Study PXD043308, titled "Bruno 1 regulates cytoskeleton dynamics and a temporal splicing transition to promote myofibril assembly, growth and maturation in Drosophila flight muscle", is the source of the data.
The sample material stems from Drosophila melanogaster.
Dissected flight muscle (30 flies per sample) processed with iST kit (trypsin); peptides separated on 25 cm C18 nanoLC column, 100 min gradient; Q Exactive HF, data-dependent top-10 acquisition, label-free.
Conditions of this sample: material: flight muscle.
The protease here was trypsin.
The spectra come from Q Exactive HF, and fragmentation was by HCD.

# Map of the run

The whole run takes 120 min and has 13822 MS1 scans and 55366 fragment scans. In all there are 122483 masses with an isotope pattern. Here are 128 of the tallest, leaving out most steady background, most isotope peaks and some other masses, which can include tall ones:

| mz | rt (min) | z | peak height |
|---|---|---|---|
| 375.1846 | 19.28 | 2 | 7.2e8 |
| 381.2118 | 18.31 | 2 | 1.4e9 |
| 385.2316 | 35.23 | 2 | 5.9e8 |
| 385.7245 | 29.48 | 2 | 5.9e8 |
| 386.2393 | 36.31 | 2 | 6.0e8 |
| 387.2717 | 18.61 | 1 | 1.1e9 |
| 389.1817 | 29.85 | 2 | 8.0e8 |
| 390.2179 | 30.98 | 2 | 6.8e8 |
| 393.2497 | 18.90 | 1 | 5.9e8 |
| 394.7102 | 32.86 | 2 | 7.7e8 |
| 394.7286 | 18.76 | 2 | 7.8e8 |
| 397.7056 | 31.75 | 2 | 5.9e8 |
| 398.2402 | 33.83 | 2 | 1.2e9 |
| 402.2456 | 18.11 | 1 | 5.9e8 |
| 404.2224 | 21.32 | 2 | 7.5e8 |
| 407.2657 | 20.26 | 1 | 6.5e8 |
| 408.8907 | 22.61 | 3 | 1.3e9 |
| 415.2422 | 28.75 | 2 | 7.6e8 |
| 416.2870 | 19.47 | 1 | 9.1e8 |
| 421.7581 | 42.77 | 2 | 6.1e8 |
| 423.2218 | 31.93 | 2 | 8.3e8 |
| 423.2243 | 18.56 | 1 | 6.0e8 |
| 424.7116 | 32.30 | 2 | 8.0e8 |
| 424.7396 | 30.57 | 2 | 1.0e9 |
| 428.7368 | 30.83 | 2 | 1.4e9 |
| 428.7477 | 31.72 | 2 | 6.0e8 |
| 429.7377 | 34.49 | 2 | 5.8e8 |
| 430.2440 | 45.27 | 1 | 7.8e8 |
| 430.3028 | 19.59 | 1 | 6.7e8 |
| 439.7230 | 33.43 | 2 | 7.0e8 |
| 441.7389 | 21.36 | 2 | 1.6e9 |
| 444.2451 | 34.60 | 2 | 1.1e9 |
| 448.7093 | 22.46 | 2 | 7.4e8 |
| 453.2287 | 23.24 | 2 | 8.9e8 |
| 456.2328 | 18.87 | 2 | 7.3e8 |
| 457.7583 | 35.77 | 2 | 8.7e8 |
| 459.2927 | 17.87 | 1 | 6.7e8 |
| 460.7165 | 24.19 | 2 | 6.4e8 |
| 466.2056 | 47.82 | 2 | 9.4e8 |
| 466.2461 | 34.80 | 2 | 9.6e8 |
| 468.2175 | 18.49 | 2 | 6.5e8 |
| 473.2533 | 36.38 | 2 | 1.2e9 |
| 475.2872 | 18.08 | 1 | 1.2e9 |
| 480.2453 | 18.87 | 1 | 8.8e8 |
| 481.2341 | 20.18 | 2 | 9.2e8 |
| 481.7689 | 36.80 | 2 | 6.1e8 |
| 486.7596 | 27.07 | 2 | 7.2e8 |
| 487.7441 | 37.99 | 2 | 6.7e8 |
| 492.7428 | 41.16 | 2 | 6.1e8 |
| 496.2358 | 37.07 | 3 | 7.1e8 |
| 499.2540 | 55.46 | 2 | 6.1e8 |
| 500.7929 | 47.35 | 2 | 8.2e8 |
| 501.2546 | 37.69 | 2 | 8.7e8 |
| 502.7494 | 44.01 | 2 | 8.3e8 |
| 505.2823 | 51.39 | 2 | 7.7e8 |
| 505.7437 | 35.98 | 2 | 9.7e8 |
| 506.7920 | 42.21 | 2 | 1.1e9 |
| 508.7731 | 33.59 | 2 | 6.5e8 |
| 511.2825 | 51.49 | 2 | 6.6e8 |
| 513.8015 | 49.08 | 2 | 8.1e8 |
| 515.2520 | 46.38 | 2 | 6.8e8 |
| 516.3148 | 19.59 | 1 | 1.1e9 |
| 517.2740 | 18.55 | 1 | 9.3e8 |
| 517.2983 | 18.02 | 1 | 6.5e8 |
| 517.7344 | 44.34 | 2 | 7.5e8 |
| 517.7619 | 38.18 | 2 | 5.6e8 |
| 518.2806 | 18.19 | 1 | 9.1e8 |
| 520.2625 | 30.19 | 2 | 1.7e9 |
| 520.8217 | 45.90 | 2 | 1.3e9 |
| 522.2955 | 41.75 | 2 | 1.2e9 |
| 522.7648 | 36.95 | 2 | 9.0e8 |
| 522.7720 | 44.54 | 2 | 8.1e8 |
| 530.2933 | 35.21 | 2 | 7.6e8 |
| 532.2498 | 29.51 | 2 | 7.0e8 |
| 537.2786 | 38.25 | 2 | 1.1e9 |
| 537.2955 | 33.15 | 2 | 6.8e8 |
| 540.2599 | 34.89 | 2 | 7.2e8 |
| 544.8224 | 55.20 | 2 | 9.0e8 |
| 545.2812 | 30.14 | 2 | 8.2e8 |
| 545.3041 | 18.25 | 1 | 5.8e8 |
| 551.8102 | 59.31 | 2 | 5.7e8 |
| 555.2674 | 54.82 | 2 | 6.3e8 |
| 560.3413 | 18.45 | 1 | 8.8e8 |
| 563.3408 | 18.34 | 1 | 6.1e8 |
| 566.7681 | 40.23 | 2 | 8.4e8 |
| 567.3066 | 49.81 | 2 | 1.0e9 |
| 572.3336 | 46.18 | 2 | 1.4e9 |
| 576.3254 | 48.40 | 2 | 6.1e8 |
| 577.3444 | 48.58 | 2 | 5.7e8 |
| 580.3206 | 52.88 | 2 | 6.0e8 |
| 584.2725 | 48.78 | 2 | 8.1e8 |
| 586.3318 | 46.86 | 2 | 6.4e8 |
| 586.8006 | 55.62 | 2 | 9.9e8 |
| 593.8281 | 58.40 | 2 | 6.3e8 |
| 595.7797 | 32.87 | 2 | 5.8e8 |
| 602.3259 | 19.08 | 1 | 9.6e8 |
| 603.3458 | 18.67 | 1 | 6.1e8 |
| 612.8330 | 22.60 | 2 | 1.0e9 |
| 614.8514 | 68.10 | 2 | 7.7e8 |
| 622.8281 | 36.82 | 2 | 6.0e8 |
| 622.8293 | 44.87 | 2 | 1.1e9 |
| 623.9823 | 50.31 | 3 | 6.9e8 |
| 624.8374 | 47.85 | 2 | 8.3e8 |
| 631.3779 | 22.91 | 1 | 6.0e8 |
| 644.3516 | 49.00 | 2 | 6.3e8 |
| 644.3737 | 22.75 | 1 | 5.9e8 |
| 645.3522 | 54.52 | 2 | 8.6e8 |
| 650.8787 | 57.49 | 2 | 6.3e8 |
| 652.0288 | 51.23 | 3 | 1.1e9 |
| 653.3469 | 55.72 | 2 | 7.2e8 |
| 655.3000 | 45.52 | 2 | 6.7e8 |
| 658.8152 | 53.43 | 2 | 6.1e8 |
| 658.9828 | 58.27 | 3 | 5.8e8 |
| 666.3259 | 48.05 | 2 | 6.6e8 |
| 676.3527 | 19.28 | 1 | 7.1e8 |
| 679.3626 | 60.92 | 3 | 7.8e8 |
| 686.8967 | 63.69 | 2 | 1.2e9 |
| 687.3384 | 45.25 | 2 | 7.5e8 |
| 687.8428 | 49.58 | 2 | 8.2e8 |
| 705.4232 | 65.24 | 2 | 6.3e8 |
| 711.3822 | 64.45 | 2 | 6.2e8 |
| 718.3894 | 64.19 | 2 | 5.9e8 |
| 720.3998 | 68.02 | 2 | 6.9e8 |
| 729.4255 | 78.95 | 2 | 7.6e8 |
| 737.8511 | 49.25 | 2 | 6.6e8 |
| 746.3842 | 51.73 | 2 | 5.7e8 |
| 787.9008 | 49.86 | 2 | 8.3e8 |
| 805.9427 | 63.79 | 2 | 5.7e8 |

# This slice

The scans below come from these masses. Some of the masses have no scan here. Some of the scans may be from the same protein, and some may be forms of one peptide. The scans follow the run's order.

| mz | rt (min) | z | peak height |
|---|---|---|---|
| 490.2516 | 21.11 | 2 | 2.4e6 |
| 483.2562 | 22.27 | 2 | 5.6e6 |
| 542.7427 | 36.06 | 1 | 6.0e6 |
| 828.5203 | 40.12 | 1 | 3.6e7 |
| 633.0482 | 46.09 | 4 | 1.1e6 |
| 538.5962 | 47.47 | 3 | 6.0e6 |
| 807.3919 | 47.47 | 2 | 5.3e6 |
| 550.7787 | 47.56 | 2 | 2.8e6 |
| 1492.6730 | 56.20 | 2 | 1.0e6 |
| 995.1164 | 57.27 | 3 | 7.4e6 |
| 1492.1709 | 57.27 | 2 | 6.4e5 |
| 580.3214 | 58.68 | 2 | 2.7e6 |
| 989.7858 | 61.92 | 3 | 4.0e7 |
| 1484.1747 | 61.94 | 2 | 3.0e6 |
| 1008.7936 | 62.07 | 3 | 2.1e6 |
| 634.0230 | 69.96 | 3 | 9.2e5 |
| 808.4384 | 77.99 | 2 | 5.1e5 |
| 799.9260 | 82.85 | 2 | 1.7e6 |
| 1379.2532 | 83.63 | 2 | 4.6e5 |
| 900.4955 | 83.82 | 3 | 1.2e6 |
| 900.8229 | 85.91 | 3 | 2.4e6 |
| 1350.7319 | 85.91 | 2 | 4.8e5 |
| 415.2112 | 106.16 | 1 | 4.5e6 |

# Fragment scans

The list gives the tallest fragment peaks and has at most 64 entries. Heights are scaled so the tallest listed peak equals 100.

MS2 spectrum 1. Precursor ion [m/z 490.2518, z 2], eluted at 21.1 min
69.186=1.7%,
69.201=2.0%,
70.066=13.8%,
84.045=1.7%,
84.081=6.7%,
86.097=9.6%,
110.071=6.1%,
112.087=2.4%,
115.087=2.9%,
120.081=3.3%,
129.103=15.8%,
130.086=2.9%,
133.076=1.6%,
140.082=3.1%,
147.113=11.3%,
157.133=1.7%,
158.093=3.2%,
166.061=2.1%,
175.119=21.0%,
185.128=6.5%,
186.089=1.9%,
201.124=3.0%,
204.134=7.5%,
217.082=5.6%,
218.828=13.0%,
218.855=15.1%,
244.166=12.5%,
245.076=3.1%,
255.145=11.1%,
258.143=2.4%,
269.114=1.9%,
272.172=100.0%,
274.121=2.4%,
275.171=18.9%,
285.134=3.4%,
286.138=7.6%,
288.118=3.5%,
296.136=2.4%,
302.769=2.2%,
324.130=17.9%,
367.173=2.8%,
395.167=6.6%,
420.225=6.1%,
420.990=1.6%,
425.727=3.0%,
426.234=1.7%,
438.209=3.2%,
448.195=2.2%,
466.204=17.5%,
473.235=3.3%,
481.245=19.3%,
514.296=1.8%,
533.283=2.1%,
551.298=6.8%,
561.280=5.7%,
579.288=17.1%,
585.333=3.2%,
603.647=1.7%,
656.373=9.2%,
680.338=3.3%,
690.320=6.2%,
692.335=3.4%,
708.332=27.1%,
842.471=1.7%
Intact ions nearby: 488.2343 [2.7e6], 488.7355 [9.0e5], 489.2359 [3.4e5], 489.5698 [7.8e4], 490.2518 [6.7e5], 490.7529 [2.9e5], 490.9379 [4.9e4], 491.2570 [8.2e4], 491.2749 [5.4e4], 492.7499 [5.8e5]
Marked peaks: 175.12: y_1, 272.17: y_2, 514.30: y_4, 585.33: y_5, 656.37: y_6, 425.73: y_7++, 324.13: b_2, 395.17: b_3, 466.20: b_4, 579.29: b_5, 708.33: b_6, 158.09: y_1-NH3, 255.15: y_2-NH3, 448.20: b_4-H2O, 561.28: b_5-H2O, 690.32: b_6-H2O, 296.14: a_2, 367.17: a_3, 438.21: a_4, 551.30: a_5, 680.34: a_6, 481.25: p-H2O++, 157.13: int(AL-CO), 185.13: int(AL), 70.07: imm P, 84.05: imm E-H2O, 86.10: imm L/I, 110.07: imm H, 112.09: imm R-NH3
Plausible peptides:
- EH[Carbamidomethyl]AALEPR (prob. 70%)
- another sequence or form (prob. 30%)

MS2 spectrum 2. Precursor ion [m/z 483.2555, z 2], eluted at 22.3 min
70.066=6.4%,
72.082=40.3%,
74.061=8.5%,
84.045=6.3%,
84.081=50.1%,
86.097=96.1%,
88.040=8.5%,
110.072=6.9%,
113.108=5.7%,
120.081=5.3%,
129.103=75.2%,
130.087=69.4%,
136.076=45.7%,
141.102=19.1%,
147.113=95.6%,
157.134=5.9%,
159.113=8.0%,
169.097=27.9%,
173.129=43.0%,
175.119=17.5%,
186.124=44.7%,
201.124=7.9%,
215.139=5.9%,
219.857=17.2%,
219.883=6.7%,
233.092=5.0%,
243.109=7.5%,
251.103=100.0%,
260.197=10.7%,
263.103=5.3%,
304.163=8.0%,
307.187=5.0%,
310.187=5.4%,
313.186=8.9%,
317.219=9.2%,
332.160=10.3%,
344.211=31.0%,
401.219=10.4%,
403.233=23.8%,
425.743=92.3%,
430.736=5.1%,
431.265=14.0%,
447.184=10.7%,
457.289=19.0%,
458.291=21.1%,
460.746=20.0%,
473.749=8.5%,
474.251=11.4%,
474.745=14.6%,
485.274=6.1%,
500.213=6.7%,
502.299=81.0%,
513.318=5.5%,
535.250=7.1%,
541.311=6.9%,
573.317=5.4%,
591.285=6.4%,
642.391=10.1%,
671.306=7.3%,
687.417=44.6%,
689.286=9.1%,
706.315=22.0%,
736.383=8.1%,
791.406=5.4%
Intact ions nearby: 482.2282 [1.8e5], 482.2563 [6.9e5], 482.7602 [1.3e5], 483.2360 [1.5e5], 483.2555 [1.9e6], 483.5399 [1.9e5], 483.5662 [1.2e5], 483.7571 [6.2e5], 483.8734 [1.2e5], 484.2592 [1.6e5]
Marked peaks: 147.11: y_1, 260.20: y_2, 317.22: y_3, 431.27: y_4, 502.30: y_5, 687.42: y_6, 344.21: y_6++, 425.74: y_7++, 535.25: b_4, 706.32: b_6, 129.10: y_1-H2O, 130.09: y_1-NH3, 485.27: y_5-NH3, 447.18: b_3-NH3, 689.29: b_6-NH3, 88.04: a_1, 251.10: a_2, 474.25: p-H2O++, 474.75: p-NH3++, 243.11: int(ANG), 84.08: imm K-NH3, 86.10: imm L/I, 136.08: imm Y
Plausible peptides:
- DYK[Carbamidomethyl]ANGIK (prob. 75%)
- another sequence or form (prob. 25%)

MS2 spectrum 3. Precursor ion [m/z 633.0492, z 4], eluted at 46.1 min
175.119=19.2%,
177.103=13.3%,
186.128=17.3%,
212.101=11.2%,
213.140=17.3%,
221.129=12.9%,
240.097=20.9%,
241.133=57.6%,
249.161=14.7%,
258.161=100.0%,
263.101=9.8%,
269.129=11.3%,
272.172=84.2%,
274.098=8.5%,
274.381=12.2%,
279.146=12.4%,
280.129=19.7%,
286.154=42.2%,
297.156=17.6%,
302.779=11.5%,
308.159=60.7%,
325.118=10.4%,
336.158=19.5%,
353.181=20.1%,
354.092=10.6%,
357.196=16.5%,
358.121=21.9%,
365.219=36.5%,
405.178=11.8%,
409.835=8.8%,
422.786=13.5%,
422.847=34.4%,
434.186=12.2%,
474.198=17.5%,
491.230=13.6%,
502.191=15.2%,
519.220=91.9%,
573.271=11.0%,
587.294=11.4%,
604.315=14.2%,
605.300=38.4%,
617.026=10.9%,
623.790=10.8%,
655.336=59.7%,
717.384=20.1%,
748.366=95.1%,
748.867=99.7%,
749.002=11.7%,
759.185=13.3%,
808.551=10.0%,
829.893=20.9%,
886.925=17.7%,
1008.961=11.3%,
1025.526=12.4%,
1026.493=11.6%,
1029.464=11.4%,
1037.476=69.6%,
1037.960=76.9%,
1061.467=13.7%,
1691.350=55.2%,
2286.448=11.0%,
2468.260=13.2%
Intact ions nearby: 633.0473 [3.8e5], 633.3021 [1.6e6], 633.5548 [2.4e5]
Marked peaks: 175.12: y_1, 272.17: y_2, 308.16: y_8+++, 655.34: y_12++, 748.37: y_14++, 829.89: y_15++, 886.93: y_16++, 1008.96: y_18++, 1037.48: y_19++, 286.15: b_2, 357.20: b_3, 258.16: a_2, 748.87: y_14++ 13C
Plausible peptides:
- WVAVGDENYGEGSSREHAALEPR (prob. 99%)

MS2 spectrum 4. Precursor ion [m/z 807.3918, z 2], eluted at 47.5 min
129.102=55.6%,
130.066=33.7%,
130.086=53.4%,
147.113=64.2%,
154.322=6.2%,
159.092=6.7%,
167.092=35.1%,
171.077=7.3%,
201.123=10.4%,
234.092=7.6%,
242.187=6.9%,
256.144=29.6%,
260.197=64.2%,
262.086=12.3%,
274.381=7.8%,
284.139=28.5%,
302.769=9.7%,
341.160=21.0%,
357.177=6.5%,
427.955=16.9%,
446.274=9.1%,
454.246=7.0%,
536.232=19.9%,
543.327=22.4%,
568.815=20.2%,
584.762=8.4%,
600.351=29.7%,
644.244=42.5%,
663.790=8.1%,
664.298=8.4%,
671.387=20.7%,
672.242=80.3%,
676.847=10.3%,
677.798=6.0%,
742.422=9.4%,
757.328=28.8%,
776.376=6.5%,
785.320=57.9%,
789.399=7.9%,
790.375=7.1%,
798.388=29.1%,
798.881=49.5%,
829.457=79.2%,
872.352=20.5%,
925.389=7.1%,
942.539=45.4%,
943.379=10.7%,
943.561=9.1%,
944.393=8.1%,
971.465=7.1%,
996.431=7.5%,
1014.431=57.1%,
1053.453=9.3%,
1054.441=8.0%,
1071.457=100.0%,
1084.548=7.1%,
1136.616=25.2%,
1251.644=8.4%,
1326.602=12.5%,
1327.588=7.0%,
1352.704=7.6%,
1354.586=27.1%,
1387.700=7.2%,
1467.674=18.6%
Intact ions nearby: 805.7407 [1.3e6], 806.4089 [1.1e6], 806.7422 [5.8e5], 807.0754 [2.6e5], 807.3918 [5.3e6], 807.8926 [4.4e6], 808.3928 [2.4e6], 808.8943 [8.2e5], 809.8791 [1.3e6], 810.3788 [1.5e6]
Marked peaks: 147.11: y_1, 260.20: y_2, 446.27: y_3, 543.33: y_4, 600.35: y_5, 671.39: y_6, 742.42: y_7, 829.46: y_8, 942.54: y_9, 1136.62: y_10, 568.82: y_10++, 1251.64: y_11, 1352.70: y_12, 676.85: y_12++, 262.09: b_2, 672.24: b_5, 785.32: b_6, 872.35: b_7, 943.38: b_8, 1014.43: b_9, 1071.46: b_10, 536.23: b_10++, 584.76: b_11++, 1354.59: b_12, 677.80: b_12++, 1467.67: b_13, 129.10: y_1-H2O, 130.09: y_1-NH3, 242.19: y_2-H2O, 925.39: b_8-H2O, 996.43: b_9-H2O, 1053.45: b_10-H2O, 234.09: a_2, 644.24: a_5, 757.33: a_6, 798.39: p-H2O++, 798.88: p-NH3++, 201.12: int(IS), 256.14: int(PW-CO), 284.14: int(PW), 341.16: int(GPW), 454.25: int(GPWL), 159.09: imm W
Plausible peptides:
- C[Carbamidomethyl]TTDH[Carbamidomethyl]ISAAGPWLK (prob. 90%)

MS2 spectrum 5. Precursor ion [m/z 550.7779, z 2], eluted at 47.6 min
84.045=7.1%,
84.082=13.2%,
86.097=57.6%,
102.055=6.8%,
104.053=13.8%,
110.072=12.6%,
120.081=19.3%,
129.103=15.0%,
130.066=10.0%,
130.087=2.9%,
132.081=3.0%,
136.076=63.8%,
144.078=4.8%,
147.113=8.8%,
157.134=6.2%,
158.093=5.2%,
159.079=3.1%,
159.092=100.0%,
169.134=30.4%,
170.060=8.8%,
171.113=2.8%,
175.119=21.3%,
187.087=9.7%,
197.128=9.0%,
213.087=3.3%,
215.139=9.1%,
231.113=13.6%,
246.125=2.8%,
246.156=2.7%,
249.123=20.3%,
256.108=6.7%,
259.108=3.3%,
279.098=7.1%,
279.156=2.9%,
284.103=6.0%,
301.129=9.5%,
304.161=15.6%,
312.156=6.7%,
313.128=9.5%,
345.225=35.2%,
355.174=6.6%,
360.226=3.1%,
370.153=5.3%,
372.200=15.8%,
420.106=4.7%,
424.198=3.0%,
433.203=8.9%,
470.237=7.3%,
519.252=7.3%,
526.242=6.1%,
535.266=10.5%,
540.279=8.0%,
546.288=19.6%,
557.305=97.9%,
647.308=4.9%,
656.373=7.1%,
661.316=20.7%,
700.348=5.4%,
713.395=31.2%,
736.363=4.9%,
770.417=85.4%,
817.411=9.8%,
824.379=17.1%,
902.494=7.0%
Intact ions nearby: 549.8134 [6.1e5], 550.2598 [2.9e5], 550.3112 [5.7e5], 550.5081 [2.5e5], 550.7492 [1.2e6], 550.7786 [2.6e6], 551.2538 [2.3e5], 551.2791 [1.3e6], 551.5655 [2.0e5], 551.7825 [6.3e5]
Marked peaks: 175.12: y_1, 246.16: y_2, 345.23: y_3, 557.31: y_5, 279.16: y_5++, 656.37: y_6, 713.40: y_7, 770.42: y_8, 158.09: y_1-NH3, 540.28: y_5-NH3, 470.24: y_9-NH3++, 313.13: b_3-H2O, 370.15: b_4-H2O, 526.24: b_6-H2O, 169.13: int(VP-CO), 171.11: int(VA), 197.13: int(VP), 213.09: int(PD), 301.13: int(WGG), 312.16: int(VPD), 159.09: imm W
Plausible peptides:
- GSWGGVPDVAR (prob. 99%)

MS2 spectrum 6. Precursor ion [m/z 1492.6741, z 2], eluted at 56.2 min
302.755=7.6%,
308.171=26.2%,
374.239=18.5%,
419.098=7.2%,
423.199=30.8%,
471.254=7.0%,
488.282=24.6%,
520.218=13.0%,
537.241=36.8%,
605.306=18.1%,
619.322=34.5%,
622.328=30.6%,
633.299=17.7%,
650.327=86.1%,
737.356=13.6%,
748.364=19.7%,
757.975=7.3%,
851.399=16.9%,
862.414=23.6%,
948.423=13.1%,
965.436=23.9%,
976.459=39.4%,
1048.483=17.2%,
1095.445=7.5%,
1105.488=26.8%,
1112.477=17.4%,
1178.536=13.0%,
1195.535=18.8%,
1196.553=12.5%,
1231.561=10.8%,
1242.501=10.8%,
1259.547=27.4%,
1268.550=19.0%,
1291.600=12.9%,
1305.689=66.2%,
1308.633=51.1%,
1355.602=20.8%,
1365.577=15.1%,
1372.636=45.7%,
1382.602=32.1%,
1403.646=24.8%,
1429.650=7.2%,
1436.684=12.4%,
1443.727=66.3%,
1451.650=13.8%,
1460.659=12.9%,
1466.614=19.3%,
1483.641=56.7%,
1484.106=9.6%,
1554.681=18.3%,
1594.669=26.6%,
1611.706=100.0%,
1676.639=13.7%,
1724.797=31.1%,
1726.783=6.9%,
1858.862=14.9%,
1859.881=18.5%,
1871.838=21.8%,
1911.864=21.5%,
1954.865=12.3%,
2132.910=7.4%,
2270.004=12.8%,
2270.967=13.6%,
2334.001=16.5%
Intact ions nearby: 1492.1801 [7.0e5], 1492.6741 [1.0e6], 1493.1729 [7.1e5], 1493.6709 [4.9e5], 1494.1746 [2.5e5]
Marked peaks: 374.24: y_3, 488.28: y_4, 619.32: y_5, 748.36: y_6, 862.41: y_7, 976.46: y_8, 1105.49: y_9, 1268.55: y_10, 1382.60: y_11, 1483.64: y_12, 1554.68: y_13, 1611.71: y_14, 1724.80: y_15, 1871.84: y_16, 2132.91: y_18, 2334.00: y_20, 308.17: b_3, 423.20: b_4, 537.24: b_5, 650.33: b_6, 737.36: b_7, 851.40: b_8, 965.44: b_9, 1112.48: b_10, 1259.55: b_11, 1372.64: b_12, 1429.65: b_13, 471.25: y_4-NH3, 1365.58: y_11-NH3, 1466.61: y_12-NH3, 1594.67: y_14-NH3, 2270.00: y_20-CH4SO, 520.22: b_5-NH3, 633.30: b_6-NH3, 948.42: b_9-NH3, 1048.48: b_10-CH4SO, 1095.45: b_10-NH3, 1242.50: b_11-NH3, 1308.63: b_12-CH4SO, 1355.60: b_12-NH3, 1436.68: b_14-CH4SO, 622.33: a_6
Plausible peptides:
- GHLDNISNNM[Oxidation]FIGATNYENNEMNNIK with an M+1 precursor (prob. 99%)

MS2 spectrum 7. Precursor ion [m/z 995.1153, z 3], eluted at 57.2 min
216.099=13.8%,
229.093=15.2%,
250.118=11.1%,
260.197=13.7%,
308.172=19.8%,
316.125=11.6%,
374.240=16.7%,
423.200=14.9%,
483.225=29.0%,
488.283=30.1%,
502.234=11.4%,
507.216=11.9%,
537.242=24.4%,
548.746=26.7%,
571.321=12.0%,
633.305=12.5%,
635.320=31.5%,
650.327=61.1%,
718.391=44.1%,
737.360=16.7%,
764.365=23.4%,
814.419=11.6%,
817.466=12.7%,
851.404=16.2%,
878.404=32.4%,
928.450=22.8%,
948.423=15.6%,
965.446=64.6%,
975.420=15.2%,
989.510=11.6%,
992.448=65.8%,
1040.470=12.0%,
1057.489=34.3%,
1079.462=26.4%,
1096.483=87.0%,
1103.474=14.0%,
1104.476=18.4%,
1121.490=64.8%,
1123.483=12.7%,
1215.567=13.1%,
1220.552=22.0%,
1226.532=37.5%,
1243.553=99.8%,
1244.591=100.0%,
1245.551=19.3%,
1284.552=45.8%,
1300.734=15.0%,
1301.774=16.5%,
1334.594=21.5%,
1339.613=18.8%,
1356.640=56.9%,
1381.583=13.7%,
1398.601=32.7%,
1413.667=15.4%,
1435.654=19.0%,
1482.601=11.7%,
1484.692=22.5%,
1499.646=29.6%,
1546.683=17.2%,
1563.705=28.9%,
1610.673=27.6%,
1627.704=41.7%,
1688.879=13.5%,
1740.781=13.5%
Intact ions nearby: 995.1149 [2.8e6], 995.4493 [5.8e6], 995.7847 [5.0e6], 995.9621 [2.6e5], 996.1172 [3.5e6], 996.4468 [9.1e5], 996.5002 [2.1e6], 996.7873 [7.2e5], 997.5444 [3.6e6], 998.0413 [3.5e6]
Marked peaks: 260.20: y_2, 374.24: y_3, 488.28: y_4, 635.32: y_5, 764.37: y_6, 878.40: y_7, 992.45: y_8, 1121.49: y_9, 1284.55: y_10, 1398.60: y_11, 1499.65: y_12, 1627.70: y_14, 1740.78: y_15, 308.17: b_3, 423.20: b_4, 537.24: b_5, 650.33: b_6, 737.36: b_7, 851.40: b_8, 965.45: b_9, 483.23: b_9++, 1096.48: b_10, 548.75: b_10++, 1243.55: b_11, 1356.64: b_12, 1413.67: b_13, 1484.69: b_14, 571.32: y_5-CH4SO, 928.45: y_8-CH4SO, 975.42: y_8-NH3, 1057.49: y_9-CH4SO, 1103.47: y_9-H2O, 1220.55: y_10-CH4SO, 1334.59: y_11-CH4SO, 1381.58: y_11-NH3, 1435.65: y_12-CH4SO, 1563.71: y_14-CH4SO, 1610.67: y_14-NH3, 633.31: b_6-NH3, 948.42: b_9-NH3, 1079.46: b_10-NH3, 1226.53: b_11-NH3, 1339.61: b_12-NH3, 1215.57: a_11, 216.10: int(TN), 229.09: int(NN), 316.13: int(SNN), 1104.48: y_9-H2O 13C
Plausible peptides:
- GHLDNISNNMFIGATNYENNEM[Oxidation]NNIK (prob. 99%)

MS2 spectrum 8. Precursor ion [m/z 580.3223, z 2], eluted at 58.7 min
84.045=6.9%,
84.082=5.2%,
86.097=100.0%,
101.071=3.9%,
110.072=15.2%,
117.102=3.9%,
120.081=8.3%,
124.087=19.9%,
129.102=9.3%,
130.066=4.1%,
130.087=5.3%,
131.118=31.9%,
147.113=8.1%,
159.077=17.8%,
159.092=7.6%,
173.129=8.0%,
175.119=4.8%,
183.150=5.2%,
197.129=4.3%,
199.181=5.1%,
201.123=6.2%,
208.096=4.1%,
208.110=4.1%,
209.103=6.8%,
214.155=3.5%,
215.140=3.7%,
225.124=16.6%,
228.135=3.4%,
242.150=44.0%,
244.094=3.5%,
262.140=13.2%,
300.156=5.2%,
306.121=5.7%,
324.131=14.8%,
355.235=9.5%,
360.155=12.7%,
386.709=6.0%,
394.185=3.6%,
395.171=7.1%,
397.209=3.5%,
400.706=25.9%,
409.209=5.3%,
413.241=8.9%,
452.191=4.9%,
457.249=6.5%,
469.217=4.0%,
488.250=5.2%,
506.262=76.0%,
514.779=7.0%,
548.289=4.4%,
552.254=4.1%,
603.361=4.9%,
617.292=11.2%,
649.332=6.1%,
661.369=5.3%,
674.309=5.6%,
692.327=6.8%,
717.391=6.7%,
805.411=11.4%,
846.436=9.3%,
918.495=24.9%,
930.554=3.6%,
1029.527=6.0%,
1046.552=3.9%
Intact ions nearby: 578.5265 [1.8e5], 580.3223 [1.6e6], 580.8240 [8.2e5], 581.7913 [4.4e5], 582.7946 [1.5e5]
Marked peaks: 147.11: y_1, 262.14: y_2, 409.21: y_3, 506.26: y_4, 692.33: y_5, 805.41: y_6, 918.50: y_7, 1046.55: y_8, 242.15: b_2, 355.24: b_3, 129.10: y_1-H2O, 130.09: y_1-NH3, 488.25: y_4-H2O, 1029.53: y_8-NH3, 514.78: y_8-H2O++, 225.12: b_2-NH3, 214.16: a_2, 300.16: int(LE[Carbamidomethyl]), 360.16: int(PFD), 397.21: int(LE[Carbamidomethyl]P), 413.24: int(LLE[Carbamidomethyl]), 84.05: imm Q-NH3, 84.08: imm K-NH3, 86.10: imm L/I, 101.07: imm Q, 120.08: imm F
Plausible peptides:
- LQLLE[Carbamidomethyl]PFDK (prob. 90%)

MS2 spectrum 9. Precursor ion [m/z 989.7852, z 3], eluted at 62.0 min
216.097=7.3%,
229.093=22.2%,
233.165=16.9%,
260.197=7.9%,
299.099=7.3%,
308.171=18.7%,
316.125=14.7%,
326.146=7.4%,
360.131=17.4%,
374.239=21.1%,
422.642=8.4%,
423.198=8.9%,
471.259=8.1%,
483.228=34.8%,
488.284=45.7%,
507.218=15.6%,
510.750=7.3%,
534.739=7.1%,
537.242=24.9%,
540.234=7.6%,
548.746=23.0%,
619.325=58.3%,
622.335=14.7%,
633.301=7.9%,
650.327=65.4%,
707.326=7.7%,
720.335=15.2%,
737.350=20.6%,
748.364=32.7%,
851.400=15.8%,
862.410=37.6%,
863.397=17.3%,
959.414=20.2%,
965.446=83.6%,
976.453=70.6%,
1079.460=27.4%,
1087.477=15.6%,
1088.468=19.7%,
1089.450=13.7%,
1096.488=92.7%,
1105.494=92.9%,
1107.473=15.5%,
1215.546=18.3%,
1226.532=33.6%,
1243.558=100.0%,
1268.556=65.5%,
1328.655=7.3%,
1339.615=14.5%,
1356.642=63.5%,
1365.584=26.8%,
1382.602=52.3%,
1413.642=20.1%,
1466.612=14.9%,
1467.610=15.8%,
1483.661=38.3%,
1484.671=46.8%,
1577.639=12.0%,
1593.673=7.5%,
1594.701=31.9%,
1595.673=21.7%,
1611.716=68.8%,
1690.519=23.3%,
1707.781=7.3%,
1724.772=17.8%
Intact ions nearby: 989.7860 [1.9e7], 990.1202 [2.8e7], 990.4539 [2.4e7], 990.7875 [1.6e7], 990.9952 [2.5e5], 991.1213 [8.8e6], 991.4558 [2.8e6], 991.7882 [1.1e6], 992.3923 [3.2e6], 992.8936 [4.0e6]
Against scan 7, the neutral mass is about 15.99 Da lighter. Recurring here: scan 7's b_10, b_10++, b_11, b_12, b_13, y_2, y_3 and y_4. Shifted by that mass: scan 7's y_5 to 619.33, y_6 to 748.36, y_7 to 862.41, y_8 to 976.45, y_9 to 1105.49.
Marked peaks: 260.20: y_2, 374.24: y_3, 488.28: y_4, 619.33: y_5, 748.36: y_6, 862.41: y_7, 976.45: y_8, 1105.49: y_9, 1268.56: y_10, 1382.60: y_11, 1483.66: y_12, 1611.72: y_14, 1724.77: y_15, 308.17: b_3, 423.20: b_4, 537.24: b_5, 650.33: b_6, 737.35: b_7, 851.40: b_8, 965.45: b_9, 483.23: b_9++, 1096.49: b_10, 548.75: b_10++, 1243.56: b_11, 1356.64: b_12, 1413.64: b_13, 707.33: b_13++, 471.26: y_4-NH3, 959.41: y_8-NH3, 1087.48: y_9-H2O, 1088.47: y_9-NH3, 1365.58: y_11-NH3, 1466.61: y_12-NH3, 1593.67: y_14-H2O, 1594.70: y_14-NH3, 1707.78: y_15-NH3, 1107.47: y_19-NH3++, 633.30: b_6-NH3, 720.34: b_7-NH3, 1079.46: b_10-NH3, 540.23: b_10-NH3++, 1226.53: b_11-NH3, 1339.62: b_12-NH3, 622.34: a_6, 216.10: int(TN), 229.09: int(NN), 316.13: int(SNN), 360.13: int(NNM), 1467.61: y_12-NH3 13C, 1484.67: y_12 13C
Plausible peptides:
- GHLDNISNNMFIGATNYENNEMNNIK (prob. 99%)

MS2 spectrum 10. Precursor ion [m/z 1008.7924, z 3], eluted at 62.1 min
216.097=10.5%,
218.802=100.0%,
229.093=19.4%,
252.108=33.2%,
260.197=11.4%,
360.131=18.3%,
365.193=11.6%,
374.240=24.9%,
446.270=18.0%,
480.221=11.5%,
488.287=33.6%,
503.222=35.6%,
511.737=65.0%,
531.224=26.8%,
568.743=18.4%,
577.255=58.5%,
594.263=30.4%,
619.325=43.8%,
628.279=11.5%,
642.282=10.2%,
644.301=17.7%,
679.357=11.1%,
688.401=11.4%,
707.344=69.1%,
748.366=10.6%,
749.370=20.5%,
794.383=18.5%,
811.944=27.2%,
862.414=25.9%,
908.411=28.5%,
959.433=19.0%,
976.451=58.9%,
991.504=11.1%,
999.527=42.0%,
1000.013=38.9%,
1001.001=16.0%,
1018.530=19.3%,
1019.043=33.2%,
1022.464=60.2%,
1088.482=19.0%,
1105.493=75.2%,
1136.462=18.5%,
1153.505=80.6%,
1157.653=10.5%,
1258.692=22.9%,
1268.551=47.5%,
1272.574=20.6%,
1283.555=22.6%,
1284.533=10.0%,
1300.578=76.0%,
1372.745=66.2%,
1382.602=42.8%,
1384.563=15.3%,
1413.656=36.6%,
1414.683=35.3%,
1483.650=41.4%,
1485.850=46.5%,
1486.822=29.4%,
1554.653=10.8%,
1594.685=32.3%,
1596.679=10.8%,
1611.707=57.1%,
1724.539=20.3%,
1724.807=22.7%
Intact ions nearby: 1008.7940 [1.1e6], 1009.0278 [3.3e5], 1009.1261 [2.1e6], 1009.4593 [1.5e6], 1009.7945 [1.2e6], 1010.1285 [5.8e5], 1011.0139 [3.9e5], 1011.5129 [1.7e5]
Marked peaks: 260.20: y_2, 374.24: y_3, 488.29: y_4, 619.33: y_5, 748.37: y_6, 862.41: y_7, 976.45: y_8, 1105.49: y_9, 1268.55: y_10, 1382.60: y_11, 1483.65: y_12, 1611.71: y_14, 252.11: b_2, 365.19: b_3, 480.22: b_4, 594.26: b_5, 707.34: b_6, 794.38: b_7, 1022.46: b_9, 511.74: b_9++, 1153.51: b_10, 577.26: b_10++, 1300.58: b_11, 1413.66: b_12, 959.43: y_8-NH3, 1594.69: y_14-NH3, 503.22: b_9-NH3++, 568.74: b_10-NH3++, 1283.56: b_11-NH3, 642.28: b_11-NH3++, 679.36: a_6, 1272.57: a_11, 216.10: int(TN), 229.09: int(NN), 360.13: int(NNM)
Plausible peptides:
- GH[Carbamidomethyl]LDNISNNMFIGATNYENNEMNNIK (prob. 45%)
- [Carbamidomethyl]-GHLDNISNNMFIGATNYENNEMNNIK (prob. 30%)
- another sequence or form (prob. 25%)
These differ only in where the modification sits.

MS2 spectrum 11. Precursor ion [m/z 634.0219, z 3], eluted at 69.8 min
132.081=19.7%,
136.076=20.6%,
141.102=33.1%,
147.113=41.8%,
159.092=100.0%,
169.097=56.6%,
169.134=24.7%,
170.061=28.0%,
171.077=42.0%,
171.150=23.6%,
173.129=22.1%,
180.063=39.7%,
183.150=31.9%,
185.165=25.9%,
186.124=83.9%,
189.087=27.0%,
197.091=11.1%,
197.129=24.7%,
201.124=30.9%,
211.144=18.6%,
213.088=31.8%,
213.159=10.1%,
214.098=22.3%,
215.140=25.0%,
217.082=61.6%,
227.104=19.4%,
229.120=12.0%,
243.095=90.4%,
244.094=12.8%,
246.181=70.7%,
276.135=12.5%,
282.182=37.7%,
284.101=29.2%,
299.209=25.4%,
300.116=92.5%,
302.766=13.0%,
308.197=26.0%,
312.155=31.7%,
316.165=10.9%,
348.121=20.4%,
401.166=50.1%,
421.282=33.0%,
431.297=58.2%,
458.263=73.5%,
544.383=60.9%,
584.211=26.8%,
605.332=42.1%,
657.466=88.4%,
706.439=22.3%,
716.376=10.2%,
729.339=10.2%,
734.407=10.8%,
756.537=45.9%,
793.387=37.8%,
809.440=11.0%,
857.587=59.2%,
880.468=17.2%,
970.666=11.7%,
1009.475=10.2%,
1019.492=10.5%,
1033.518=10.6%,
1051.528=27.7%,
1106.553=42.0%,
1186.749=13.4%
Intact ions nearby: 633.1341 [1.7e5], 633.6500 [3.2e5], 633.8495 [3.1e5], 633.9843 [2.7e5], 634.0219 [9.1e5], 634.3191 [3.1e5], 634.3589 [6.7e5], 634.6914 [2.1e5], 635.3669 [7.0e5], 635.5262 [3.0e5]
Marked peaks: 147.11: y_1, 246.18: y_2, 431.30: y_3, 544.38: y_4, 657.47: y_5, 756.54: y_6, 857.59: y_7, 970.67: y_8, 1186.75: y_10, 284.10: b_2-NH3, 584.21: b_5-NH3, 159.09: imm W
Plausible peptides:
- WNGQDLTDLTVLIK[Carbamidomethyl]VK (prob. 90%)

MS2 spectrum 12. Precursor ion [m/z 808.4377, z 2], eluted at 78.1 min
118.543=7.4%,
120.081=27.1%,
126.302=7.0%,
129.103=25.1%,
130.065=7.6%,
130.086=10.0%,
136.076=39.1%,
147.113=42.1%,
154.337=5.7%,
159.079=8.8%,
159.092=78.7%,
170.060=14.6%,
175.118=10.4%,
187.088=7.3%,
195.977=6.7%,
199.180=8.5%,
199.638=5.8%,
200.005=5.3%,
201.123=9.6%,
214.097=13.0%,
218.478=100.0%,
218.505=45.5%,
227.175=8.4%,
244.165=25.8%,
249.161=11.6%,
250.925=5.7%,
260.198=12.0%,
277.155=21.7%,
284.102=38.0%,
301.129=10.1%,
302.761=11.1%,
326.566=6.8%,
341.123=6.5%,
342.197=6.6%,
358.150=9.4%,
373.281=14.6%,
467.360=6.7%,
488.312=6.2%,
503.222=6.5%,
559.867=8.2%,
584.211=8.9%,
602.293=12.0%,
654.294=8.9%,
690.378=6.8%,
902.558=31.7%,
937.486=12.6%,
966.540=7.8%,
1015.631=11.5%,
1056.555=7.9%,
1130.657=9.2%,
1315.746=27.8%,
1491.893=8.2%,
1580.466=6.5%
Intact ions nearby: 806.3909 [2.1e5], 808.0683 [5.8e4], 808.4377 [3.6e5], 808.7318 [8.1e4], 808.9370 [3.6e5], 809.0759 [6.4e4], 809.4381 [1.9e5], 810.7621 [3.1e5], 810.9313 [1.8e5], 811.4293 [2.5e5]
Compared with scan 11, the neutral mass is about 284.18 Da lighter. The peaks in common include scan 11's y_1. Shifted by that mass: scan 11's y_4 to 260.20 (y_2 here), y_5 to 373.28 (y_3 here), y_10 to 902.56 (y_8 here).
Marked peaks: 147.11: y_1, 260.20: y_2, 373.28: y_3, 902.56: y_8, 1015.63: y_9, 1130.66: y_10, 1315.75: y_12, 301.13: b_2, 358.15: b_3, 129.10: y_1-H2O, 130.09: y_1-NH3, 284.10: b_2-NH3, 341.12: b_3-NH3, 584.21: b_5-NH3, 159.09: imm W
Plausible peptides:
- WNGQDLTDLTVLIK (prob. 99%)

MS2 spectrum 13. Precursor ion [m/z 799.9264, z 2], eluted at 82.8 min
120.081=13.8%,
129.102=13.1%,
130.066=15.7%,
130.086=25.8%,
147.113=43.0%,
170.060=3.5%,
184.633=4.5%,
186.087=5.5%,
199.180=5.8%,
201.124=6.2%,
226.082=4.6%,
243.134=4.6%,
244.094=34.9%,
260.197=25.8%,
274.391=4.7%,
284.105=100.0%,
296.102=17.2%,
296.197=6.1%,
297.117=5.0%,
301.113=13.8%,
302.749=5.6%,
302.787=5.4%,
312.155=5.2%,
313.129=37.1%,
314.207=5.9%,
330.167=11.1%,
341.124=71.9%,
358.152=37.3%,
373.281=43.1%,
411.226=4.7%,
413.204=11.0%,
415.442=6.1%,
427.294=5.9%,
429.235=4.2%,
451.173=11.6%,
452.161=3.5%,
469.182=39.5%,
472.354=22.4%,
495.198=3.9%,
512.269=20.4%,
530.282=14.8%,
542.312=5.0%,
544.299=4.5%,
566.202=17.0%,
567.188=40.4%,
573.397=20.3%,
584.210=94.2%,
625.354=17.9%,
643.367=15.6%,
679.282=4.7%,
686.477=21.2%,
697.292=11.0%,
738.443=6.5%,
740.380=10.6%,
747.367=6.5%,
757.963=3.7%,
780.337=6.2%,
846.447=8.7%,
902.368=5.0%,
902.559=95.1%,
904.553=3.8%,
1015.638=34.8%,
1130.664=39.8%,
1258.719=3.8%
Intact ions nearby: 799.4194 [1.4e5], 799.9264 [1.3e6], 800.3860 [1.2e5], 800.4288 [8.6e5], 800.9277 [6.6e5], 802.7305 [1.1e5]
Relative to scan 12, the neutral mass is about 17.02 Da lighter. Shared peaks include that scan's y_1, y_2, y_3, y_8, y_9 and y_10. Moved by the same mass: that scan's b_2 to 284.11, b_3 to 341.12.
Marked peaks: 147.11: y_1, 260.20: y_2, 373.28: y_3, 472.35: y_4, 573.40: y_5, 686.48: y_6, 902.56: y_8, 1015.64: y_9, 1130.66: y_10, 1258.72: y_11, 284.11: b_2, 341.12: b_3, 469.18: b_4, 584.21: b_5, 697.29: b_6, 129.10: y_1-H2O, 130.09: y_1-NH3, 451.17: b_4-H2O, 452.16: b_4-NH3, 566.20: b_5-H2O, 567.19: b_5-NH3, 679.28: b_6-H2O, 780.34: b_7-H2O, 313.13: a_3, 186.09: int(GQ), 201.12: int(TV), 244.09: int(QD), 296.20: int(LTV-H2O), 301.11: int(GQD), 312.16: int(DLT-H2O), 314.21: int(LTV), 330.17: int(DLT), 427.29: int(LTVL), 429.24: int(DLTV)
Plausible peptides:
- WN[Ammonia-loss]GQDLTDLTVLIK (prob. 65%)
- another sequence or form (prob. 35%)

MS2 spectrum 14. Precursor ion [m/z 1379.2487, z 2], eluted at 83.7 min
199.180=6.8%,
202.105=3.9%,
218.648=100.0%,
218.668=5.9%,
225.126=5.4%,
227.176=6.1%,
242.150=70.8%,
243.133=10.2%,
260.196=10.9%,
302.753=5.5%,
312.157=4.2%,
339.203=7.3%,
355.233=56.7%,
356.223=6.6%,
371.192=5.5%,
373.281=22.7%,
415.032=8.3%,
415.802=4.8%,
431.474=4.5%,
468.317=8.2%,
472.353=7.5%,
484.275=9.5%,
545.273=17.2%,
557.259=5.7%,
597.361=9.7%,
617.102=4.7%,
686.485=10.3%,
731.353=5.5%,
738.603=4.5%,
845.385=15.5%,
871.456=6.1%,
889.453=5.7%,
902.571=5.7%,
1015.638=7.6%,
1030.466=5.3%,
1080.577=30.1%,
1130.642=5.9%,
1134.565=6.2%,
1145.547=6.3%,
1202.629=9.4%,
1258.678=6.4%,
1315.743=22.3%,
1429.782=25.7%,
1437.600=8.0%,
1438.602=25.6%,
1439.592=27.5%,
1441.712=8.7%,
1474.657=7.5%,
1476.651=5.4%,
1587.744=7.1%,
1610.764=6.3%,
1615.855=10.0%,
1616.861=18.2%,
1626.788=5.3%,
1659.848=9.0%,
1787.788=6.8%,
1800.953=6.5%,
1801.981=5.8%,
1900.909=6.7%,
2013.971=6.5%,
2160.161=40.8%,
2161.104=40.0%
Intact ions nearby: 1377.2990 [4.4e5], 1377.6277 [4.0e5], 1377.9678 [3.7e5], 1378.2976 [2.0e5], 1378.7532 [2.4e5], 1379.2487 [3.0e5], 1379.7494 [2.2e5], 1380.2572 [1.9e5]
Against scan 12, this peptide measures about 1141.62 Da heavier. Recurring here: scan 12's y_2, y_3, y_8, y_9 and y_12.
Marked peaks: 260.20: y_2, 373.28: y_3, 472.35: y_4, 686.49: y_6, 902.57: y_8, 1015.64: y_9, 1315.74: y_12, 1429.78: y_13, 1615.86: y_14, 1801.98: y_15, 2161.10: y_18, 1258.68: y_21++, 242.15: b_2, 355.23: b_3, 468.32: b_4, 597.36: b_5, 225.13: b_2-NH3, 1610.76: b_13-NH3, 1134.57: b_19-H2O++, 199.18: int(LL-CO), 227.18: int(LL), 243.13: int(LE), 484.28: int(QLLE), 1616.86: y_14 13C
Plausible peptides:
- LQLLEPFDK[Carboxymethyl]WNGQDLTDLTVLIK (prob. 75%)
- another sequence or form (prob. 25%)

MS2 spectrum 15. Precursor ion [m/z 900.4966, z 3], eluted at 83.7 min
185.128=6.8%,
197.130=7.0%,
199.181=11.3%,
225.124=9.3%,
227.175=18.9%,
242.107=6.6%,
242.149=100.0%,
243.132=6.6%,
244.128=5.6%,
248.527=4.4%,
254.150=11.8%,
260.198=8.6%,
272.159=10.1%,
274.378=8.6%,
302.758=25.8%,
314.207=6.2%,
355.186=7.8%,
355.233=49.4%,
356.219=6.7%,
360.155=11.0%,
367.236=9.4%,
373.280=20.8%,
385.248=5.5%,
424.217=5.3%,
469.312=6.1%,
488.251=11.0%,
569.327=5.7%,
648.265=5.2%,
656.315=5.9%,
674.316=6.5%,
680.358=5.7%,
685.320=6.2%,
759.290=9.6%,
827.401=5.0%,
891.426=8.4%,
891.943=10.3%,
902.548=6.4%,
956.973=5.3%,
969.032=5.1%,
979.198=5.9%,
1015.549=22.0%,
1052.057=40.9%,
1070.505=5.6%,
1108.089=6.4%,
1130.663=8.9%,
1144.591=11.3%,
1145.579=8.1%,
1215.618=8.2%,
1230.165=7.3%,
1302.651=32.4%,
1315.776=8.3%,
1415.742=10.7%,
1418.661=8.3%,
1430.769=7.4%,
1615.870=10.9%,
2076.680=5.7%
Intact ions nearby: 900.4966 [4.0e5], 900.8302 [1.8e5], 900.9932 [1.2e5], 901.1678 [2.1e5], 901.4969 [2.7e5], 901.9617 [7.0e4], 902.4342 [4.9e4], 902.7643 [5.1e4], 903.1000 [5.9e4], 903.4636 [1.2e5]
Relative to scan 12, the neutral mass is about 1083.61 Da heavier. Shared peaks include scan 12's y_2, y_3, y_8 and y_10.
Marked peaks: 260.20: y_2, 373.28: y_3, 902.55: y_8, 1130.66: y_10, 1615.87: y_14, 1052.06: y_18++, 242.15: b_2, 355.23: b_3, 225.12: b_2-NH3, 314.21: int(LTV), 356.22: int(LLE), 360.16: int(PFD), 488.25: int(PFDK)
Plausible peptides:
- LQLLEPFDKWNGQDLTDLTVLIK (prob. 90%)

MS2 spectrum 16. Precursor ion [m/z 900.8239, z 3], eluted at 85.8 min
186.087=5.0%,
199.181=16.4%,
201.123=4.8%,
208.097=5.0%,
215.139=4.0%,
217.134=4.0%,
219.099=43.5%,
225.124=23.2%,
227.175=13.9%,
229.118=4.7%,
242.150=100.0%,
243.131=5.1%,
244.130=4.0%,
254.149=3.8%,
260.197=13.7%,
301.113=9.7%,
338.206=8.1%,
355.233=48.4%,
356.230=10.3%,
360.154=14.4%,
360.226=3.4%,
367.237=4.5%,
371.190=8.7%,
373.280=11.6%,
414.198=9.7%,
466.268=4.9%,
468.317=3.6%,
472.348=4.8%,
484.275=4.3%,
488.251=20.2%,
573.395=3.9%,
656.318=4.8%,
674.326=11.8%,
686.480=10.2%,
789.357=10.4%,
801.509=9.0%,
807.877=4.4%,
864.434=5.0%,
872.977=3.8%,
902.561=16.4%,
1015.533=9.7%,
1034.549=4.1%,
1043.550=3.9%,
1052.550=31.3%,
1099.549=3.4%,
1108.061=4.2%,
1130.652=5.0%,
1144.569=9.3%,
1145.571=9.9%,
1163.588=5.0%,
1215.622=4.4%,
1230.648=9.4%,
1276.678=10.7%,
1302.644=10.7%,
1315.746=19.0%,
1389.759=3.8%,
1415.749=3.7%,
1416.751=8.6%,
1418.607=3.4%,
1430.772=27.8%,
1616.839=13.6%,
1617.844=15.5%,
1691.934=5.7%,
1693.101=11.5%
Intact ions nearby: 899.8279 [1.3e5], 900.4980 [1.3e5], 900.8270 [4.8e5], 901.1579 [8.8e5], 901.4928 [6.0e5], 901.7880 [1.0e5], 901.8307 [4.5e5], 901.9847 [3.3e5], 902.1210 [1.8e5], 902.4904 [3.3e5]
Compared with scan 15, this peptide measures about 0.98 Da heavier. The peaks in common include scan 15's b_2, b_3, y_2, y_3 and y_8. Shifted by that mass, divided by the ion's charge: that scan's y_14 to 1616.84, y_18++ to 1052.55.
Marked peaks: 260.20: y_2, 373.28: y_3, 472.35: y_4, 573.40: y_5, 686.48: y_6, 801.51: y_7, 902.56: y_8, 1315.75: y_12, 1430.77: y_13, 1616.84: y_14, 872.98: y_15++, 1052.55: y_18++, 242.15: b_2, 355.23: b_3, 468.32: b_4, 1043.55: y_18-H2O++, 1108.06: y_19-H2O++, 225.12: b_2-NH3, 338.21: b_3-NH3, 186.09: int(GQ), 199.18: int(LL-CO), 201.12: int(TV), 215.14: int(LT), 227.18: int(LL), 229.12: int(DL), 244.13: int(DK), 301.11: int(N[Deamidated]GQ), 360.15: int(PFD), 414.20: int(GQDL), 484.28: int(QLLE), 488.25: int(PFDK), 674.33: int(PFDKW), 789.36: int(PFDKWN[Deamidated]), 1617.84: y_14 13C
Plausible peptides:
- LQLLEPFDKWN[Deamidated]GQDLTDLTVLIK (prob. 99%)

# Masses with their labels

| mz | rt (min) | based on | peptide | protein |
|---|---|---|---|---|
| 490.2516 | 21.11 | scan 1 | EH[Carbamidomethyl]AALEPR (uncertain) | mAcon1, if the peptide is right |
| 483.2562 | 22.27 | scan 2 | DYK[Carbamidomethyl]ANGIK (uncertain) | mAcon1, if the peptide is right |
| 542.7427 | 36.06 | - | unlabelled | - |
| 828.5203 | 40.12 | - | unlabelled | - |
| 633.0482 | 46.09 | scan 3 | WVAVGDENYGEGSSREHAALEPR | mAcon1 |
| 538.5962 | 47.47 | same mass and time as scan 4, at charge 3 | C[Carbamidomethyl]TTDH[Carbamidomethyl]ISAAGPWLK | mAcon1 |
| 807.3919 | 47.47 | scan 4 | C[Carbamidomethyl]TTDH[Carbamidomethyl]ISAAGPWLK | mAcon1 |
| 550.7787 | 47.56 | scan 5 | GSWGGVPDVAR | mAcon1 |
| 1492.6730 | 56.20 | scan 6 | GHLDNISNNM[Oxidation]FIGATNYENNEMNNIK with an M+1 precursor | mAcon1 |
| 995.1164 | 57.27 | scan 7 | GHLDNISNNMFIGATNYENNEM[Oxidation]NNIK | mAcon1 |
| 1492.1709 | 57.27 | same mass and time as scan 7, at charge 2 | GHLDNISNNMFIGATNYENNEM[Oxidation]NNIK | mAcon1 |
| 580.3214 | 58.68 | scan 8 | LQLLE[Carbamidomethyl]PFDK | mAcon1 |
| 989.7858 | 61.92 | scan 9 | GHLDNISNNMFIGATNYENNEMNNIK | mAcon1 |
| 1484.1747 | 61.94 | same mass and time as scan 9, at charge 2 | GHLDNISNNMFIGATNYENNEMNNIK | mAcon1 |
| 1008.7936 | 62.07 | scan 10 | GH[Carbamidomethyl]LDNISNNMFIGATNYENNEMNNIK (only a guess) | mAcon1, if the peptide is right |
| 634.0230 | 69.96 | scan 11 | WNGQDLTDLTVLIK[Carbamidomethyl]VK | mAcon1 |
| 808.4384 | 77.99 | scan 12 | WNGQDLTDLTVLIK | mAcon1 |
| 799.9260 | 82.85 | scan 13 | WN[Ammonia-loss]GQDLTDLTVLIK (uncertain) | mAcon1, if the peptide is right |
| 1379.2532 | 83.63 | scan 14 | LQLLEPFDK[Carboxymethyl]WNGQDLTDLTVLIK (uncertain) | mAcon1, if the peptide is right |
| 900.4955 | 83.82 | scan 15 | LQLLEPFDKWNGQDLTDLTVLIK | mAcon1 |
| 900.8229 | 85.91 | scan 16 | LQLLEPFDKWN[Deamidated]GQDLTDLTVLIK | mAcon1 |
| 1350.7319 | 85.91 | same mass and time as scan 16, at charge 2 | LQLLEPFDKWN[Deamidated]GQDLTDLTVLIK | mAcon1 |
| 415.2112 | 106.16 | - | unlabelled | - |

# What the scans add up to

- Scans 3, 4, 5, 6, 7, 8, 9, 11, 12, 15 and 16: 8 peptides of Aconitate hydratase, mitochondrial (mAcon1, Q9VIE8). These scans cover residues 573-597, 600-613, 616-641, 646-656 and 665-687 of its 787 residues. Scans 1, 2, 10, 13 and 14 may belong here too.